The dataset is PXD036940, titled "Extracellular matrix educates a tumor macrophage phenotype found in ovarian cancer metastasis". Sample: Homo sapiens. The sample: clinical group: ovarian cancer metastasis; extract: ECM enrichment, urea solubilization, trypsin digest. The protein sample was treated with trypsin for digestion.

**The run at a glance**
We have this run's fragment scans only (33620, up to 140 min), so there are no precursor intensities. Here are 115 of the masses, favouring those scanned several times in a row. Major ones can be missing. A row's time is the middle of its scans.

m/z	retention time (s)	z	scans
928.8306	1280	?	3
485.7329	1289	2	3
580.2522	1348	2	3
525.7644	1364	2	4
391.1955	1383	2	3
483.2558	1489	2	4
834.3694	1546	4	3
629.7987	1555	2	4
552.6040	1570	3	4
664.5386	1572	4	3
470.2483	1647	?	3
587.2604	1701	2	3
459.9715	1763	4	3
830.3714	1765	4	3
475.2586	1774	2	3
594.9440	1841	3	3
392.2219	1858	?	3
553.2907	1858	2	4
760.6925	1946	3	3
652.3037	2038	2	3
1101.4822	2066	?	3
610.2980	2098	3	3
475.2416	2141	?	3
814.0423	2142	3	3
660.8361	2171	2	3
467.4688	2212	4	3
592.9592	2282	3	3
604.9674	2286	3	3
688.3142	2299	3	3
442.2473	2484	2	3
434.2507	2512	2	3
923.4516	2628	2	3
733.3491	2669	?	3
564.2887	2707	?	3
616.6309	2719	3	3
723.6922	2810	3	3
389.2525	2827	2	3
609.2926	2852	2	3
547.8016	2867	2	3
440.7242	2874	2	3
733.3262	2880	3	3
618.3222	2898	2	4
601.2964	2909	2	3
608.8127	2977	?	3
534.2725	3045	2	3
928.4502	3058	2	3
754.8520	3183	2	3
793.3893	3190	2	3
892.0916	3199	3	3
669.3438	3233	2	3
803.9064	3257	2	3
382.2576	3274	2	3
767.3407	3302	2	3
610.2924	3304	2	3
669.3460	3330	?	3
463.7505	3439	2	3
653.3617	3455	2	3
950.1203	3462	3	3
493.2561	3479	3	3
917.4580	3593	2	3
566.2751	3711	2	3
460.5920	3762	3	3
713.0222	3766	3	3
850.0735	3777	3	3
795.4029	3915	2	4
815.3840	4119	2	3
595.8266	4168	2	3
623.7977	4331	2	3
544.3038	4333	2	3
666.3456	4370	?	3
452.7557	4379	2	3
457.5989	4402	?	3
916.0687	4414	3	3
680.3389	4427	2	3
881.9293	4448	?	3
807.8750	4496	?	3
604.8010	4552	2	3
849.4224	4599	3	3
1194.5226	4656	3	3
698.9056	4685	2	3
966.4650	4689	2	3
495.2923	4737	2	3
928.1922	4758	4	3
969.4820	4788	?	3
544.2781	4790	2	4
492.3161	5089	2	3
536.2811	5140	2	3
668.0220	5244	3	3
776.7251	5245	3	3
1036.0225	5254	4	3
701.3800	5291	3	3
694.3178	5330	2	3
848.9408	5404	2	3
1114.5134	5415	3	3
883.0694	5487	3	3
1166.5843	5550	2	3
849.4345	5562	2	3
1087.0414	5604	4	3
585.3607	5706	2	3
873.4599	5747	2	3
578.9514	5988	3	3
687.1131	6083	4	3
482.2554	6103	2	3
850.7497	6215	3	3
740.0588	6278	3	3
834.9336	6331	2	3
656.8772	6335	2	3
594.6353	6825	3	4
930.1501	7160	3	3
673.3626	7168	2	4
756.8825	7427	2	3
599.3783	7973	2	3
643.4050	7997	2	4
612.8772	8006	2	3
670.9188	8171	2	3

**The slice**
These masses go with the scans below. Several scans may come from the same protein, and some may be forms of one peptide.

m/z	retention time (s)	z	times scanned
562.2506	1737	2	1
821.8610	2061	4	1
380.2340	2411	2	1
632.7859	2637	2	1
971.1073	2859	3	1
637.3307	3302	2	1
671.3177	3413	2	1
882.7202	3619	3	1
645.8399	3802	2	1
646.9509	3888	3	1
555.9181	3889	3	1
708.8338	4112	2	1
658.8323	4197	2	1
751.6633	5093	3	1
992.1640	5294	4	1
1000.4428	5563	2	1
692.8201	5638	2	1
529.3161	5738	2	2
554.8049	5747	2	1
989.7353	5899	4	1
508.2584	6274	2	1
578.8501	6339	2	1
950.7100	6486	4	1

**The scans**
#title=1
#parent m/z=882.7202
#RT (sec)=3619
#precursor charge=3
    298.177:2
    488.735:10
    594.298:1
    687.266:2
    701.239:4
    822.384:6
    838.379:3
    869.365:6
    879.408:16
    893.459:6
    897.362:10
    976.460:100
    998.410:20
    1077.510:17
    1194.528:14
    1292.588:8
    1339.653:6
Peptide: PVTPPGEC[Carbamidomethyl]C[Carbamidomethyl]PVC[Carbamidomethyl]SQTPGGGNTNFGR - highly likely
Protein: Collagen alpha-2(V) chain (COL5A2, P05997)
Fragment ions: 298.177 -> b3 | 488.735 -> y10^2 | 594.298 -> y5 | 701.239 -> internal-PPGEC[Carbamidomethyl]C[Carbamidomethyl] | 822.384 -> y8 | 838.379 -> b8 | 879.408 -> y9 | 976.460 -> y10 | 998.410 -> b9 | 1077.510 -> y11 | 1194.528 -> b11 | 1292.588 -> y13

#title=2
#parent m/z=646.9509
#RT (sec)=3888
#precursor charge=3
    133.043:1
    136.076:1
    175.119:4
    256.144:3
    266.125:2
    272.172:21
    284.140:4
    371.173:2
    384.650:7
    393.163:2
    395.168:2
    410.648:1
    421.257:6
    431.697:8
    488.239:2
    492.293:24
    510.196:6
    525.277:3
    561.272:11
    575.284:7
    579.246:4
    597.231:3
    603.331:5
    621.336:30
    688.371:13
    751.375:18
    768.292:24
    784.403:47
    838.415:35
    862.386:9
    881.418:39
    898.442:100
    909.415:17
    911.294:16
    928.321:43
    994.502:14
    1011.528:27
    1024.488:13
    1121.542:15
Peptide: AGHEDSNGC[Carbamidomethyl]INYEAFVR - almost certain
Protein: Myosin light polypeptide 6 (MYL6, P60660)
Fragment ions: 133.043 -> C(cam) immonium | 136.076 -> Y immonium | 175.119 -> y1 | 266.125 -> b3 | 384.650 -> b8^2 | 395.168 -> b4 | 421.257 -> y3 | 492.293 -> y4 | 510.196 -> b5 | 597.231 -> b6 | 603.331 -> y5-H2O | 621.336 -> y5 | 768.292 -> b8 | 784.403 -> y6 | 881.418 -> y7-NH3 | 898.442 -> y7 | 911.294 -> b9-NH3 | 928.321 -> b9 | 994.502 -> y8-NH3 | 1011.528 -> y8

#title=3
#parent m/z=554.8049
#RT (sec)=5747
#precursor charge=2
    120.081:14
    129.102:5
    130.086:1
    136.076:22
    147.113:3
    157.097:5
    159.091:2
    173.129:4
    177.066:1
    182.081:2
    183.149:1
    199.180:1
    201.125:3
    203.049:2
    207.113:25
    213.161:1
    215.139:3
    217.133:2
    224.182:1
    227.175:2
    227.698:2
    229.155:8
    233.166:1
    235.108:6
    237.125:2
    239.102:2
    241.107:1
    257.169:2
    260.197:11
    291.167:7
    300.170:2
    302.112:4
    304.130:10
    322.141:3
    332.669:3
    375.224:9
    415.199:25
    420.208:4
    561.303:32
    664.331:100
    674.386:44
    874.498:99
Peptide: AYSILWDLK - almost certain
Protein: Surfeit locus protein 4 (SURF4, O15260)
Fragment ions: 129.102 -> y1-H2O | 130.086 -> y1-NH3 | 136.076 -> Y immonium | 147.113 -> y1 | 159.091 -> W immonium | 173.129 -> internal-SI-CO | 199.180 -> internal-IL-CO | 201.125 -> internal-SI | 207.113 -> a2 | 227.175 -> internal-IL | 235.108 -> b2 | 260.197 -> y2 | 300.170 -> internal-LW | 302.112 -> internal-WD | 304.130 -> b3-H2O | 322.141 -> b3 | 375.224 -> y3 | 415.199 -> internal-LWD | 561.303 -> y4 | 674.386 -> y5 | 874.498 -> y7

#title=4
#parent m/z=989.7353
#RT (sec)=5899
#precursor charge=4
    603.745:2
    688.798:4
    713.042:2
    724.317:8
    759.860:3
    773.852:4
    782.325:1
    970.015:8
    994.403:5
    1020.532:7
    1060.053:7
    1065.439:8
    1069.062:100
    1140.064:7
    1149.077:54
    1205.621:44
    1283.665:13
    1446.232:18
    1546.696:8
Peptide: APDAGGC[Carbamidomethyl]LHADPDLGVLC[Carbamidomethyl]PTGC[Carbamidomethyl]QLQEALLQQERPIR - about even
Protein: Fibrinogen beta chain (FGB, P02675), if the peptide is right
Fragment ions: 713.042 -> y18^3 | 724.317 -> b15^2 | 773.852 -> b16^2 | 970.015 -> y16^2 | 1020.532 -> y17^2 | 1060.053 -> y18-H2O^2 | 1065.439 -> b11 | 1069.062 -> y18^2 | 1140.064 -> y19-H2O^2 | 1149.077 -> y19^2 | 1205.621 -> y20^2 | 1283.665 -> y22^2 | 1446.232 -> y25^2 | 1546.696 -> b16

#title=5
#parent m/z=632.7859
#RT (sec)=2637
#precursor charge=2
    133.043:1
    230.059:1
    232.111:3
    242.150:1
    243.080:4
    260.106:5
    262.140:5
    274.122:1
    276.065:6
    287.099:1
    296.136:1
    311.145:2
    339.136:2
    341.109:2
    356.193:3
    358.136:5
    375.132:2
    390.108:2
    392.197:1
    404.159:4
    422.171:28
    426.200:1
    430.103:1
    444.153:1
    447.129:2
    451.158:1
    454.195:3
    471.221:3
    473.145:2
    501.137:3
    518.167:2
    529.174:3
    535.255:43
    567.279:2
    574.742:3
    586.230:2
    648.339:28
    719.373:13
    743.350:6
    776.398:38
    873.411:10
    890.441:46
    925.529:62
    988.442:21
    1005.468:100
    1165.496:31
Peptide: VC[Carbamidomethyl]DNGAILC[Carbamidomethyl]DK - almost certain
Protein: Collagen alpha-2(V) chain (COL5A2, P05997)
Fragment ions: 133.043 -> C(cam) immonium | 232.111 -> a2 | 242.150 -> internal-GAI | 260.106 -> b2 | 262.140 -> y2 | 274.122 -> internal-LC[Carbamidomethyl] | 276.065 -> internal-C[Carbamidomethyl]D | 287.099 -> internal-DNG | 356.193 -> internal-NGAI | 358.136 -> internal-DNGA | 375.132 -> b3 | 390.108 -> internal-C[Carbamidomethyl]DN | 404.159 -> y3-H2O | 422.171 -> y3 | 447.129 -> internal-C[Carbamidomethyl]DNG | 529.174 -> b5-NH3 | 535.255 -> y4 | 574.742 -> y10-NH3^2 | 648.339 -> y5 | 719.373 -> y6 | 776.398 -> y7 | 873.411 -> y8-NH3 | 890.441 -> y8 | 988.442 -> y9-NH3 | 1005.468 -> y9 | 1165.496 -> y10

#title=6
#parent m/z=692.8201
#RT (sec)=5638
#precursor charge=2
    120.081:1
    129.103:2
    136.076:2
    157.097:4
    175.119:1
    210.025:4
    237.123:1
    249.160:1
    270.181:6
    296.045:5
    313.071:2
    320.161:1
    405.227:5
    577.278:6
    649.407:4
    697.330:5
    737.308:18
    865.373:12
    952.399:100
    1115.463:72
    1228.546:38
Peptide: [Carbamyl]-ILYSQC[Carbamidomethyl]GDVMR - highly likely
Protein: Myosin light polypeptide 6 (MYL6, P60660) (or a close relative)
Fragment ions: 129.103 -> a1 | 136.076 -> Y immonium | 157.097 -> b1 | 175.119 -> y1 | 270.181 -> b2 | 405.227 -> y3 | 577.278 -> y5 | 737.308 -> y6 | 952.399 -> y8 | 1115.463 -> y9 | 1228.546 -> y10

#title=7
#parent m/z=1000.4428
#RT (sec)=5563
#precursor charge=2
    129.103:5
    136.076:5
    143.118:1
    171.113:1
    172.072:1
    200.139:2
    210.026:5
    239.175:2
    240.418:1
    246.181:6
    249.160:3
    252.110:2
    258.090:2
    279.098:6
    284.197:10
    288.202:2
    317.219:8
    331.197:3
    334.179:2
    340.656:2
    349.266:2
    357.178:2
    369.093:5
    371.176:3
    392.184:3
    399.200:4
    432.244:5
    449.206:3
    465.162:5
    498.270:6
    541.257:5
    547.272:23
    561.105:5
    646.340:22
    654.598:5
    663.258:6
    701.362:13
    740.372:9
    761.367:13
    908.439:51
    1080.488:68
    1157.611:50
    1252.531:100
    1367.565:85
Peptide: LGIYDADGDGDFDVDDAKV - almost certain
Protein: Aspartyl/asparaginyl beta-hydroxylase (ASPH, Q12797)
Fragment ions: 136.076 -> Y immonium | 143.118 -> a2 | 171.113 -> b2 | 200.139 -> internal-AK | 246.181 -> y2 | 279.098 -> internal-YD | 284.197 -> b3 | 317.219 -> y3 | 334.179 -> internal-GIY | 392.184 -> internal-IYD | 432.244 -> y4 | 449.206 -> internal-GIYD | 465.162 -> internal-YDAD | 547.272 -> y5 | 646.340 -> y6 | 761.367 -> y7 | 908.439 -> y8 | 1080.488 -> y10 | 1252.531 -> y12 | 1367.565 -> y13

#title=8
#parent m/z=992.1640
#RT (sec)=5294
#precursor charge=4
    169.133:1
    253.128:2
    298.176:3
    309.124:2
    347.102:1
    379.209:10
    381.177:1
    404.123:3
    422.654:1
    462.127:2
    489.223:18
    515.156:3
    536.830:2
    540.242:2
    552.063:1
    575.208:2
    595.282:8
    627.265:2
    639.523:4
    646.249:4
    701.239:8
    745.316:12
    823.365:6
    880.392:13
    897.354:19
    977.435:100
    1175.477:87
Peptide: IEC[Carbamidomethyl]QDVLDC[Carbamidomethyl]ADPVTPPGEC[Carbamidomethyl]C[Carbamidomethyl]PVC[Carbamidomethyl]SQTPGGGNTN[Deamidated]FGR - about even
Protein: Collagen alpha-2(V) chain (COL5A2, P05997), if the peptide is right
Fragment ions: 298.176 -> internal-PVT | 347.102 -> internal-DC[Carbamidomethyl]A | 379.209 -> y3 | 381.177 -> internal-PPGE | 404.123 -> internal-C[Carbamidomethyl]QD | 462.127 -> internal-DC[Carbamidomethyl]AD | 489.223 -> y10^2 | 595.282 -> y5 | 646.249 -> b5 | 701.239 -> internal-PPGEC[Carbamidomethyl]C[Carbamidomethyl] | 745.316 -> b6 | 823.365 -> y8 | 880.392 -> y9 | 977.435 -> y10 | 1175.477 -> y22^2

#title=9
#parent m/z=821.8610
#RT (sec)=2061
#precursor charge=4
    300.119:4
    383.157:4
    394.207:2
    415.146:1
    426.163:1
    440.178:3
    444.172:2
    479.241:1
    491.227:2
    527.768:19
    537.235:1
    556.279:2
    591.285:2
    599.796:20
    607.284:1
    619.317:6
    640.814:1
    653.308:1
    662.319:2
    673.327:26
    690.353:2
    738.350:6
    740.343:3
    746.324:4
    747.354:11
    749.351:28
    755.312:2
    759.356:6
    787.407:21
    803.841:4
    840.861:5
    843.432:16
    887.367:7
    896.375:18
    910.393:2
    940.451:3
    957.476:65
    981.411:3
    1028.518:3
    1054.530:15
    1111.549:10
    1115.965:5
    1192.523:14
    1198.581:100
Peptide: GPAGPP[Oxidation]GGP[Oxidation]GDKGDP[Oxidation]GEDGQP[Oxidation]GPDGPP[Oxidation]GPAGTTGQR - less likely
Protein: Collagen alpha-2(V) chain (COL5A2, P05997), if the peptide is right
Fragment ions: 300.119 -> internal-P[Oxidation]GE | 383.157 -> internal-P[Oxidation]GPD | 394.207 -> y8^2 | 415.146 -> internal-DP[Oxidation]GE | 440.178 -> internal-P[Oxidation]GPDG | 479.241 -> y10^2 | 527.768 -> y11^2 | 537.235 -> internal-P[Oxidation]GPDGP | 556.279 -> y12^2 | 607.284 -> b8 | 619.317 -> y6 | 653.308 -> y14-H2O^2 | 662.319 -> y14^2 | 673.327 -> y7-NH3 | 690.353 -> y7 | 738.350 -> y16-H2O^2 | 746.324 -> b17^2 | 747.354 -> y16^2 | 787.407 -> y8 | 803.841 -> b18^2 | 887.367 -> b20-H2O^2 | 896.375 -> b20^2 | 940.451 -> y10-NH3 | 957.476 -> y10 | 981.411 -> b22^2 | 1054.530 -> y11 | 1111.549 -> y12 | 1115.965 -> b25^2 | 1192.523 -> b14

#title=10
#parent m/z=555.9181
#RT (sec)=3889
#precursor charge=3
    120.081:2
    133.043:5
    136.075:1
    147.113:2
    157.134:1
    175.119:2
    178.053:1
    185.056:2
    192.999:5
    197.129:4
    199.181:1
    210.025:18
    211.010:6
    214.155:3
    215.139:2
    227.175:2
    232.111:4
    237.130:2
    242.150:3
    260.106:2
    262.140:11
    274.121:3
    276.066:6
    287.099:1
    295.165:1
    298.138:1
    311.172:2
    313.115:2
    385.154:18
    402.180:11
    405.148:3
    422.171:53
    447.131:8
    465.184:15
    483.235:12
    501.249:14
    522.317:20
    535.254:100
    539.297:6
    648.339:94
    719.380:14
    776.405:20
Against scan 5, the neutral mass is about 401.18 Da heavier. Shared peaks include scan 5's y2, y3, y4, y5, y6 and y7.
Peptide: QIC[Carbamidomethyl]VC[Carbamidomethyl]DNGAILC[Carbamidomethyl]DK - almost certain
Protein: Collagen alpha-2(V) chain (COL5A2, P05997)
Fragment ions: 133.043 -> C(cam) immonium | 147.113 -> y1 | 199.181 -> internal-IL-CO | 214.155 -> a2 | 227.175 -> internal-IL | 232.111 -> internal-C[Carbamidomethyl]V-CO | 242.150 -> b2 | 260.106 -> internal-C[Carbamidomethyl]V | 262.140 -> y2 | 274.121 -> internal-IC[Carbamidomethyl] | 276.066 -> internal-C[Carbamidomethyl]D | 287.099 -> internal-DNG | 385.154 -> b3-NH3 | 402.180 -> b3 | 405.148 -> y3-NH3 | 422.171 -> y3 | 447.131 -> internal-C[Carbamidomethyl]DNG | 483.235 -> b4-H2O | 501.249 -> b4 | 535.254 -> y4 | 648.339 -> y5 | 719.380 -> y6 | 776.405 -> y7

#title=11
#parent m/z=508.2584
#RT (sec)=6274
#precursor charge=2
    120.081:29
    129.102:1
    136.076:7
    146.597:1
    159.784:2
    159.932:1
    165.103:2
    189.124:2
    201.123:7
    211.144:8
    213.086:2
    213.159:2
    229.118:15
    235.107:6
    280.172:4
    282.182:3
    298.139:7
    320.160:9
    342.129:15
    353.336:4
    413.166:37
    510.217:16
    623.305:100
Peptide: DPEAPIFQV - highly likely
Protein: Electron transfer flavoprotein subunit alpha, mitochondrial (ETFA, P13804)
Fragment ions: 120.081 -> F immonium | 211.144 -> internal-PI | 213.086 -> b2 | 229.118 -> y2-NH3 | 282.182 -> internal-API | 298.139 -> internal-PEA | 342.129 -> b3 | 413.166 -> b4 | 510.217 -> b5 | 623.305 -> b6

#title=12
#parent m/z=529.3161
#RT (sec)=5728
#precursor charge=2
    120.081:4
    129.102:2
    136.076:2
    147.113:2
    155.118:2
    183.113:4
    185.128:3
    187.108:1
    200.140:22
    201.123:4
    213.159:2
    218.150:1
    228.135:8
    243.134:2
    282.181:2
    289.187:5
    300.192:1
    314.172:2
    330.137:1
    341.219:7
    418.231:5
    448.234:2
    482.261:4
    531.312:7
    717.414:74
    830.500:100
Peptide: NLLSVLEAAK - almost certain
Protein: Peroxiredoxin-like 2A (PRXL2A, Q9BRX8)
Fragment ions: 129.102 -> y1-H2O | 147.113 -> y1 | 187.108 -> internal-SV | 200.140 -> a2 | 201.123 -> y2-NH3 | 213.159 -> internal-VL | 218.150 -> y2 | 228.135 -> b2 | 243.134 -> internal-LE | 282.181 -> internal-LSV-H2O | 289.187 -> y3 | 300.192 -> internal-LSV | 314.172 -> internal-LEA | 341.219 -> b3 | 418.231 -> y4 | 531.312 -> y5 | 717.414 -> y7 | 830.500 -> y8

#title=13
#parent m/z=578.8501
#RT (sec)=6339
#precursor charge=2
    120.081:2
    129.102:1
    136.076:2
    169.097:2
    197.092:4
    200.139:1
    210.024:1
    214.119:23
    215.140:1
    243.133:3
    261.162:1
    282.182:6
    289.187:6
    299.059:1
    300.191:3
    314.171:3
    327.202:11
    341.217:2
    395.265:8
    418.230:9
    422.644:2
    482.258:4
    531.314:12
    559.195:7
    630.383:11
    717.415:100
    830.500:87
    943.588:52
Compared with scan 12, this peptide measures about 99.07 Da heavier. Recurring here: scan 12's y3, y4, y5, y7 and y8. Moved by the same mass: scan 12's b2 to 327.202 (b3 here).
Peptide: VNLLSVLEAAK - almost certain
Protein: Peroxiredoxin-like 2A (PRXL2A, Q9BRX8)
Fragment ions: 129.102 -> y1-H2O | 197.092 -> b2-NH3 | 200.139 -> y2-H2O | 214.119 -> b2 | 215.140 -> internal-LE-CO | 243.133 -> internal-LE | 282.182 -> internal-LSV-H2O | 289.187 -> y3 | 300.191 -> internal-LSV | 314.171 -> internal-LEA | 327.202 -> b3 | 341.217 -> internal-NLL | 418.230 -> y4 | 531.314 -> y5 | 630.383 -> y6 | 717.415 -> y7 | 830.500 -> y8 | 943.588 -> y9

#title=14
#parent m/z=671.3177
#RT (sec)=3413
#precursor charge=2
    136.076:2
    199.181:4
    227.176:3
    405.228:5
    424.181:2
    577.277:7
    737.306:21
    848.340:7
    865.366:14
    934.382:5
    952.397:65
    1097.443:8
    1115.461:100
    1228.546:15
Against scan 6, the neutral mass is about 43.00 Da lighter. Recurring here: scan 6's y3, y5, y6, y8, y9 and y10. Moved by the same mass: scan 6's b2 to 227.176.
Peptide: ILYSQC[Carbamidomethyl]GDVMR - almost certain
Protein: Myosin light polypeptide 6 (MYL6, P60660) (or a close relative)
Fragment ions: 136.076 -> Y immonium | 199.181 -> a2 | 227.176 -> b2 | 405.228 -> y3 | 424.181 -> y7-H2O^2 | 577.277 -> y5 | 737.306 -> y6 | 848.340 -> y7-NH3 | 865.366 -> y7 | 934.382 -> y8-H2O | 952.397 -> y8 | 1097.443 -> y9-H2O | 1115.461 -> y9 | 1228.546 -> y10

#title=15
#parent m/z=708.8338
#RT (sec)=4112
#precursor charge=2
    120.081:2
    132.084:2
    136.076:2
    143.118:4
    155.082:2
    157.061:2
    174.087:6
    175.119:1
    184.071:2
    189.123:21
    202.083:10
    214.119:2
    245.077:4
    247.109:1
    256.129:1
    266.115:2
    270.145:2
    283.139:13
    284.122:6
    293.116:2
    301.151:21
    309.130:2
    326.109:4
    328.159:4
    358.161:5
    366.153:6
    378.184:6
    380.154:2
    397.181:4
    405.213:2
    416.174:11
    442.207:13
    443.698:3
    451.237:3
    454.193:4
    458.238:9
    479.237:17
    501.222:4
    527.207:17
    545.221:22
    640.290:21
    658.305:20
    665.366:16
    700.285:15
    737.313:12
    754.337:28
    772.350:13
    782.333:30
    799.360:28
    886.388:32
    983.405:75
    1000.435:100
Peptide: NSVDELNNNVEAV - almost certain
Protein: Fibrinogen beta chain (FGB, P02675)
Fragment ions: 174.087 -> a2 | 184.071 -> b2-H2O | 189.123 -> y2 | 202.083 -> b2 | 214.119 -> internal-NV | 245.077 -> internal-DE | 283.139 -> b3-H2O | 284.122 -> b3-NH3 | 301.151 -> b3 | 358.161 -> internal-DEL | 416.174 -> b4 | 442.207 -> internal-NNNV | 527.207 -> b5-H2O | 545.221 -> b5 | 640.290 -> b6-H2O | 658.305 -> b6 | 754.337 -> b7-H2O | 772.350 -> b7 | 886.388 -> b8 | 983.405 -> b9-NH3 | 1000.435 -> b9

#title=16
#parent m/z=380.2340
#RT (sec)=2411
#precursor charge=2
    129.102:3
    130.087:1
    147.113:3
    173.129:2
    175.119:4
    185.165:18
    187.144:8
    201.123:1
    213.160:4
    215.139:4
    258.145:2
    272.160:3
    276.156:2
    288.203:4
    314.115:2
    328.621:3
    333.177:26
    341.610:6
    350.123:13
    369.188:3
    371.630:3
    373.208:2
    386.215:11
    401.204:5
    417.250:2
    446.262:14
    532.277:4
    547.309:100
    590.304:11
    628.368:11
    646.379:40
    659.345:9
Peptide: LVTLGEK - almost certain
Protein: Myosin light polypeptide 6 (MYL6, P60660)
Fragment ions: 129.102 -> y1-H2O | 130.087 -> y1-NH3 | 147.113 -> y1 | 173.129 -> internal-VT-CO | 185.165 -> a2 | 187.144 -> internal-TL-CO | 201.123 -> internal-VT | 213.160 -> b2 | 215.139 -> internal-TL | 258.145 -> y2-H2O | 272.160 -> internal-TLG | 276.156 -> y2 | 333.177 -> y3 | 401.204 -> internal-TLGE | 446.262 -> y4 | 547.309 -> y5 | 628.368 -> y6-H2O | 646.379 -> y6

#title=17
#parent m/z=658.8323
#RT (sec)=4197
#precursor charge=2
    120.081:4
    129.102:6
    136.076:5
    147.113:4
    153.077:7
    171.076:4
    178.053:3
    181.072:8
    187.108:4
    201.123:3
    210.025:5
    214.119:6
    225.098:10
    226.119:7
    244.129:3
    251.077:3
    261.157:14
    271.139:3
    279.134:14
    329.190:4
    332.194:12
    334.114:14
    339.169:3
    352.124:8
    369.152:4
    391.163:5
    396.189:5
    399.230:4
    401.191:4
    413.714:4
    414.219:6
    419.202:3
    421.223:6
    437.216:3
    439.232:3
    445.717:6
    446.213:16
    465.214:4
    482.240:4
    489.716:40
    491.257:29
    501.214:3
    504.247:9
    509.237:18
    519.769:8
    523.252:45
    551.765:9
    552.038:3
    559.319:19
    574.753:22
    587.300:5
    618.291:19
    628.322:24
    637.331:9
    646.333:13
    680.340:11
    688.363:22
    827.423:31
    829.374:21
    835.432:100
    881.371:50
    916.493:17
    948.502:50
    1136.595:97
Peptide: [Carbamyl]-HSTIFENLANK - highly likely
Protein: Serotransferrin (TF, P02787)
Fragment ions: 120.081 -> F immonium | 129.102 -> y1-H2O | 147.113 -> y1 | 153.077 -> a1 | 181.072 -> b1 | 244.129 -> y2-NH3 | 261.157 -> y2 | 332.194 -> y3 | 369.152 -> b3 | 391.163 -> internal-FEN | 482.240 -> b4 | 504.247 -> internal-IFEN | 559.319 -> y5 | 688.363 -> y6 | 835.432 -> y7 | 1136.595 -> y10

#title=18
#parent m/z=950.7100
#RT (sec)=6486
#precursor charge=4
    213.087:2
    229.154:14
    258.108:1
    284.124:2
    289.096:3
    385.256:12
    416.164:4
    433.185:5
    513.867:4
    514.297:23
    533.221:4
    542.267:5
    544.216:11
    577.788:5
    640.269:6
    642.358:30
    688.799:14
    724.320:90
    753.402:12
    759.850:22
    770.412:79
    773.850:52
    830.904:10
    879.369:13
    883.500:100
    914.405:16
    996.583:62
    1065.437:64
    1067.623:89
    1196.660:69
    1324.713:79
Peptide: APDAGGC[Carbamidomethyl]LHADPDLGVLC[Carbamidomethyl]PTGC[Carbamidomethyl]QLQEALLQQERPI - highly likely
Protein: Fibrinogen beta chain (FGB, P02675)
Fragment ions: 213.087 -> internal-PD | 229.154 -> y2 | 258.108 -> internal-QE | 284.124 -> b3 | 289.096 -> internal-C[Carbamidomethyl]Q | 385.256 -> y3 | 514.297 -> y4 | 533.221 -> b11^2 | 542.267 -> internal-QQER | 544.216 -> internal-PTGC[Carbamidomethyl]Q | 642.358 -> y5 | 724.320 -> b15^2 | 770.412 -> y6 | 773.850 -> b16^2 | 879.369 -> b9 | 883.500 -> y7 | 996.583 -> y8 | 1065.437 -> b11 | 1067.623 -> y9 | 1196.660 -> y10 | 1324.713 -> y11

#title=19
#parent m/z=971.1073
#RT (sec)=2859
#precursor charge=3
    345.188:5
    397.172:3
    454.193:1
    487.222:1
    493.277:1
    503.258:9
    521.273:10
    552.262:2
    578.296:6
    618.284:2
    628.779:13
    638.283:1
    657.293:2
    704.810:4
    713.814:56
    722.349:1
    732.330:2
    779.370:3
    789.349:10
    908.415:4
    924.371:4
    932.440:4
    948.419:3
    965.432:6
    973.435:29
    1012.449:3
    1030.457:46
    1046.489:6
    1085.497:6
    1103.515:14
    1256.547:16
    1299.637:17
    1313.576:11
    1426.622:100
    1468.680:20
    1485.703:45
Peptide: GPP[Oxidation]GPVGP[Oxidation]PGSNGPVGEP[Oxidation]GPEGP[Oxidation]AGNDGTP[Oxidation]GR - less likely / GP[Oxidation]PGPVGPP[Oxidation]GSNGPVGEP[Oxidation]GPEGP[Oxidation]AGNDGTP[Oxidation]GR - less likely
The site of the modification is ambiguous.
Protein: Collagen alpha-2(V) chain (COL5A2, P05997), if the peptide is right
Fragment ions (best match): 345.188 -> y3 | 397.172 -> internal-EP[Oxidation]GP | 454.193 -> internal-P[Oxidation]GPEG | 487.222 -> y10^2 | 493.277 -> a6 | 503.258 -> y5 | 521.273 -> b6 | 578.296 -> b7 | 618.284 -> y6 | 628.779 -> y13^2 | 657.293 -> y14^2 | 704.810 -> y15-H2O^2 | 713.814 -> y15^2 | 732.330 -> y7 | 789.349 -> y8 | 932.440 -> b11 | 965.432 -> precursor-NH3^3 | 973.435 -> y10 | 1012.449 -> y11-H2O | 1030.457 -> y11 | 1046.489 -> b12 | 1085.497 -> b13-H2O | 1103.515 -> b13 | 1256.547 -> y13 | 1299.637 -> b15 | 1313.576 -> y14 | 1426.622 -> y15 | 1468.680 -> b17-NH3 | 1485.703 -> b17

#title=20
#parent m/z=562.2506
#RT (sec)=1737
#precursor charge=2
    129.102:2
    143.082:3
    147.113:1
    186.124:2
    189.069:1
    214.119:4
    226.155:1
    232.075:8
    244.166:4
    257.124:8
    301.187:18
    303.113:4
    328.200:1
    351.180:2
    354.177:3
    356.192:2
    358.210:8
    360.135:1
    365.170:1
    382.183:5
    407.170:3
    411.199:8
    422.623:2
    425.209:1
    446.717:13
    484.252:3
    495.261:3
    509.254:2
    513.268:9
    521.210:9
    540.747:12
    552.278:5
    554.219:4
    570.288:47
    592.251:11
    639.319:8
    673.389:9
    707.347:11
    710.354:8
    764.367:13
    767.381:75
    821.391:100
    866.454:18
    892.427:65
Peptide: [Carbamyl]-GMAGGHGPDGPK - highly likely
Protein: Collagen alpha-2(V) chain (COL5A2, P05997)
Fragment ions: 129.102 -> y1-H2O | 147.113 -> y1 | 226.155 -> y2-H2O | 232.075 -> b2 | 244.166 -> y2 | 301.187 -> y3 | 303.113 -> b3 | 354.177 -> y7^2 | 360.135 -> b4 | 407.170 -> internal-HGPD | 411.199 -> y9^2 | 446.717 -> y10^2 | 495.261 -> y5-H2O | 513.268 -> y5 | 552.278 -> y6-H2O | 554.219 -> b6 | 570.288 -> y6 | 707.347 -> y7 | 764.367 -> y8 | 821.391 -> y9 | 892.427 -> y10

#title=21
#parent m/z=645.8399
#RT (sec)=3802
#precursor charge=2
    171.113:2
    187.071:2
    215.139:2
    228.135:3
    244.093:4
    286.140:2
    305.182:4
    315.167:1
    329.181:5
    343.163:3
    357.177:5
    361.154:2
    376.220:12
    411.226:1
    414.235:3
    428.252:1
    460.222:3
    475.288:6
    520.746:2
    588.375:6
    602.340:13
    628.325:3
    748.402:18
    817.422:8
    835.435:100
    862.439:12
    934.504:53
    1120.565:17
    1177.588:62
Peptide: LGGEVSC[Carbamidomethyl]LVAGTK - almost certain
Protein: Electron transfer flavoprotein subunit alpha, mitochondrial (ETFA, P13804)
Fragment ions: 171.113 -> b2 | 187.071 -> internal-GE | 228.135 -> b3 | 244.093 -> internal-GGE | 286.140 -> internal-GEV | 305.182 -> y3 | 329.181 -> a4 | 343.163 -> internal-GGEV | 357.177 -> b4 | 361.154 -> internal-SC[Carbamidomethyl]L | 376.220 -> y4 | 460.222 -> internal-VSC[Carbamidomethyl]L | 475.288 -> y5 | 588.375 -> y6 | 748.402 -> y7 | 817.422 -> y8-H2O | 835.435 -> y8 | 934.504 -> y9 | 1120.565 -> y11 | 1177.588 -> y12

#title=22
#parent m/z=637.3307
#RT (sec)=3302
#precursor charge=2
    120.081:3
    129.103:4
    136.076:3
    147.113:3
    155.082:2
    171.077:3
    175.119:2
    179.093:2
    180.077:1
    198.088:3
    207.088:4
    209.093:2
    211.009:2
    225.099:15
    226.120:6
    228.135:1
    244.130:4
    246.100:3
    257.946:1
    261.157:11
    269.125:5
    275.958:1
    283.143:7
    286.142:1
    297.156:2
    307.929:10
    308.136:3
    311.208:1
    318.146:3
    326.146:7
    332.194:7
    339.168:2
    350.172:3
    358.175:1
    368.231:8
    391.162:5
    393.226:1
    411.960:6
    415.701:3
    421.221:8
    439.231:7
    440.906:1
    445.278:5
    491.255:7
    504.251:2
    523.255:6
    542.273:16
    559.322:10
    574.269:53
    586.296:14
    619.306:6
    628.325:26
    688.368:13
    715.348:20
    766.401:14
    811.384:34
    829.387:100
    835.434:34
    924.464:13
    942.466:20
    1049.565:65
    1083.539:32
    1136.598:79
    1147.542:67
Compared with scan 17, this peptide measures about 43.00 Da lighter. Recurring here: scan 17's y1, y2, y3, y5, y6, y7 and y10. Moved by the same mass: scan 17's b3 to 326.146, b4 to 439.231.
Peptide: HSTIFENLANK - almost certain
Protein: Serotransferrin (TF, P02787)
Fragment ions: 120.081 -> F immonium | 129.103 -> y1-H2O | 147.113 -> y1 | 207.088 -> b2-H2O | 225.099 -> b2 | 228.135 -> internal-NL | 244.130 -> y2-NH3 | 261.157 -> y2 | 308.136 -> b3-H2O | 326.146 -> b3 | 332.194 -> y3 | 358.175 -> b6^2 | 391.162 -> internal-FEN | 421.221 -> b4-H2O | 439.231 -> b4 | 445.278 -> y4 | 491.255 -> internal-TIFE | 504.251 -> internal-IFEN | 559.322 -> y5 | 586.296 -> b5 | 628.325 -> precursor-H2O^2 | 688.368 -> y6 | 715.348 -> b6 | 829.387 -> b7 | 835.434 -> y7 | 924.464 -> b8-H2O | 942.466 -> b8 | 1049.565 -> y9 | 1136.598 -> y10

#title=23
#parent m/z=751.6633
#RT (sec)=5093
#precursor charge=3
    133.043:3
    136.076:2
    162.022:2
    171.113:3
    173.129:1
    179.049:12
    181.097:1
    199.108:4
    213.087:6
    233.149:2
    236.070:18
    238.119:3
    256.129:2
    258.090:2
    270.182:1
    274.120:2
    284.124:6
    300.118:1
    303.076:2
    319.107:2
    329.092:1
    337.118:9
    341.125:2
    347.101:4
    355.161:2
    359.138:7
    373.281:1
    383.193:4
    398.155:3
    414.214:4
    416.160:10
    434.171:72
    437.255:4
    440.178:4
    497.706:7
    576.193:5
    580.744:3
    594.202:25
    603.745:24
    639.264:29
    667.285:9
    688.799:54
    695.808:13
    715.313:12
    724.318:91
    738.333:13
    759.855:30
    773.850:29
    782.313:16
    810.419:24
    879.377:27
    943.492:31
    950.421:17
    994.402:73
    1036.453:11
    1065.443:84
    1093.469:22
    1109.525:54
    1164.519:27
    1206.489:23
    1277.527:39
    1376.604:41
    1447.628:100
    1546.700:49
Relative to scan 18, the neutral mass is about 1546.84 Da lighter. The peaks in common include scan 18's b3, b9, b11, b15^2 and b16^2.
Peptide: APDAGGC[Carbamidomethyl]LHADPDLGVLC[Carbamidomethyl]PTGC[Carbamidomethyl] - almost certain
Protein: Fibrinogen beta chain (FGB, P02675)
Fragment ions: 133.043 -> C(cam) immonium | 171.113 -> internal-LG | 179.049 -> y1 | 181.097 -> internal-PT-H2O | 199.108 -> internal-PT | 213.087 -> internal-PD | 236.070 -> y2 | 256.129 -> a3 | 258.090 -> internal-C[Carbamidomethyl]P | 270.182 -> internal-LGV | 274.120 -> internal-C[Carbamidomethyl]L | 284.124 -> b3 | 319.107 -> y3-H2O | 337.118 -> y3 | 341.125 -> internal-C[Carbamidomethyl]PT-H2O | 355.161 -> b4 | 359.138 -> internal-C[Carbamidomethyl]PT | 383.193 -> internal-PDLG | 416.160 -> y4-H2O | 434.171 -> y4 | 576.193 -> y5-H2O | 594.202 -> y5 | 639.264 -> b13^2 | 695.808 -> b14^2 | 715.313 -> b15-H2O^2 | 724.318 -> b15^2 | 773.850 -> b16^2 | 879.377 -> b9 | 950.421 -> b10 | 1065.443 -> b11 | 1277.527 -> b13 | 1447.628 -> b15 | 1546.700 -> b16

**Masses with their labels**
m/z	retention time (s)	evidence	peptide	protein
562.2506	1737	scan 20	[Carbamyl]-GMAGGHGPDGPK	COL5A2
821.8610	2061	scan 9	GPAGPP[Oxidation]GGP[Oxidation]GDKGDP[Oxidation]GEDGQP[Oxidation]GPDGPP[Oxidation]GPAGTTGQR (only a guess)	COL5A2, if the peptide is right
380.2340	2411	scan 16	LVTLGEK	MYL6
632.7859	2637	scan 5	VC[Carbamidomethyl]DNGAILC[Carbamidomethyl]DK	COL5A2
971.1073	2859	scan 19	GPP[Oxidation]GPVGP[Oxidation]PGSNGPVGEP[Oxidation]GPEGP[Oxidation]AGNDGTP[Oxidation]GR (only a guess)	COL5A2, if the peptide is right
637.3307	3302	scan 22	HSTIFENLANK	TF
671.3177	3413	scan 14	ILYSQC[Carbamidomethyl]GDVMR	MYL6 (or a close relative)
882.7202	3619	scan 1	PVTPPGEC[Carbamidomethyl]C[Carbamidomethyl]PVC[Carbamidomethyl]SQTPGGGNTNFGR	COL5A2
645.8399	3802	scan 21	LGGEVSC[Carbamidomethyl]LVAGTK	ETFA
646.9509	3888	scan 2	AGHEDSNGC[Carbamidomethyl]INYEAFVR	MYL6
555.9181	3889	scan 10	QIC[Carbamidomethyl]VC[Carbamidomethyl]DNGAILC[Carbamidomethyl]DK	COL5A2
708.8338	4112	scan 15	NSVDELNNNVEAV	FGB
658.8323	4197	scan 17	[Carbamyl]-HSTIFENLANK	TF
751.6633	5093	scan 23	APDAGGC[Carbamidomethyl]LHADPDLGVLC[Carbamidomethyl]PTGC[Carbamidomethyl]	FGB
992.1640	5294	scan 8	IEC[Carbamidomethyl]QDVLDC[Carbamidomethyl]ADPVTPPGEC[Carbamidomethyl]C[Carbamidomethyl]PVC[Carbamidomethyl]SQTPGGGNTN[Deamidated]FGR (uncertain)	COL5A2, if the peptide is right
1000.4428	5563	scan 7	LGIYDADGDGDFDVDDAKV	ASPH
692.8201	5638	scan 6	[Carbamyl]-ILYSQC[Carbamidomethyl]GDVMR	MYL6 (or a close relative)
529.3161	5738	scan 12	NLLSVLEAAK	PRXL2A
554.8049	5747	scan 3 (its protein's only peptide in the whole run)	AYSILWDLK	SURF4 (rests on one peptide)
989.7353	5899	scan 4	APDAGGC[Carbamidomethyl]LHADPDLGVLC[Carbamidomethyl]PTGC[Carbamidomethyl]QLQEALLQQERPIR (uncertain)	FGB, if the peptide is right
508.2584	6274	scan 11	DPEAPIFQV	ETFA
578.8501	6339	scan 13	VNLLSVLEAAK	PRXL2A
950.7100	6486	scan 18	APDAGGC[Carbamidomethyl]LHADPDLGVLC[Carbamidomethyl]PTGC[Carbamidomethyl]QLQEALLQQERPI	FGB

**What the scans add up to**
- Scans 1, 5, 10 and 20: 4 peptides of Collagen alpha-2(V) chain (COL5A2, P05997). These scans cover residues 60-73, 85-109 and 732-743 of its 1499 residues. Scans 8, 9 and 19 may belong here too.
- Scans 2, 6, 14 and 16: 3 peptides of Myosin light polypeptide 6 (MYL6, P60660). These scans cover residues 27-37, 113-119 and 130-146 of its 151 residues. 1 of the peptides could also come from a close relative.
- Scans 11 and 21: 2 peptides of Electron transfer flavoprotein subunit alpha, mitochondrial (ETFA, P13804). These scans cover residues 47-59 and 302-310 of its 333 residues.
- Scans 12 and 13: 2 peptides of Peroxiredoxin-like 2A (PRXL2A, Q9BRX8). These scans cover residues 207-217 of its 229 residues.
- Scans 15, 18 and 23: 3 peptides of Fibrinogen beta chain (FGB, P02675). These scans cover residues 89-123 and 125-137 of its 491 residues. Scan 4 may belong here too.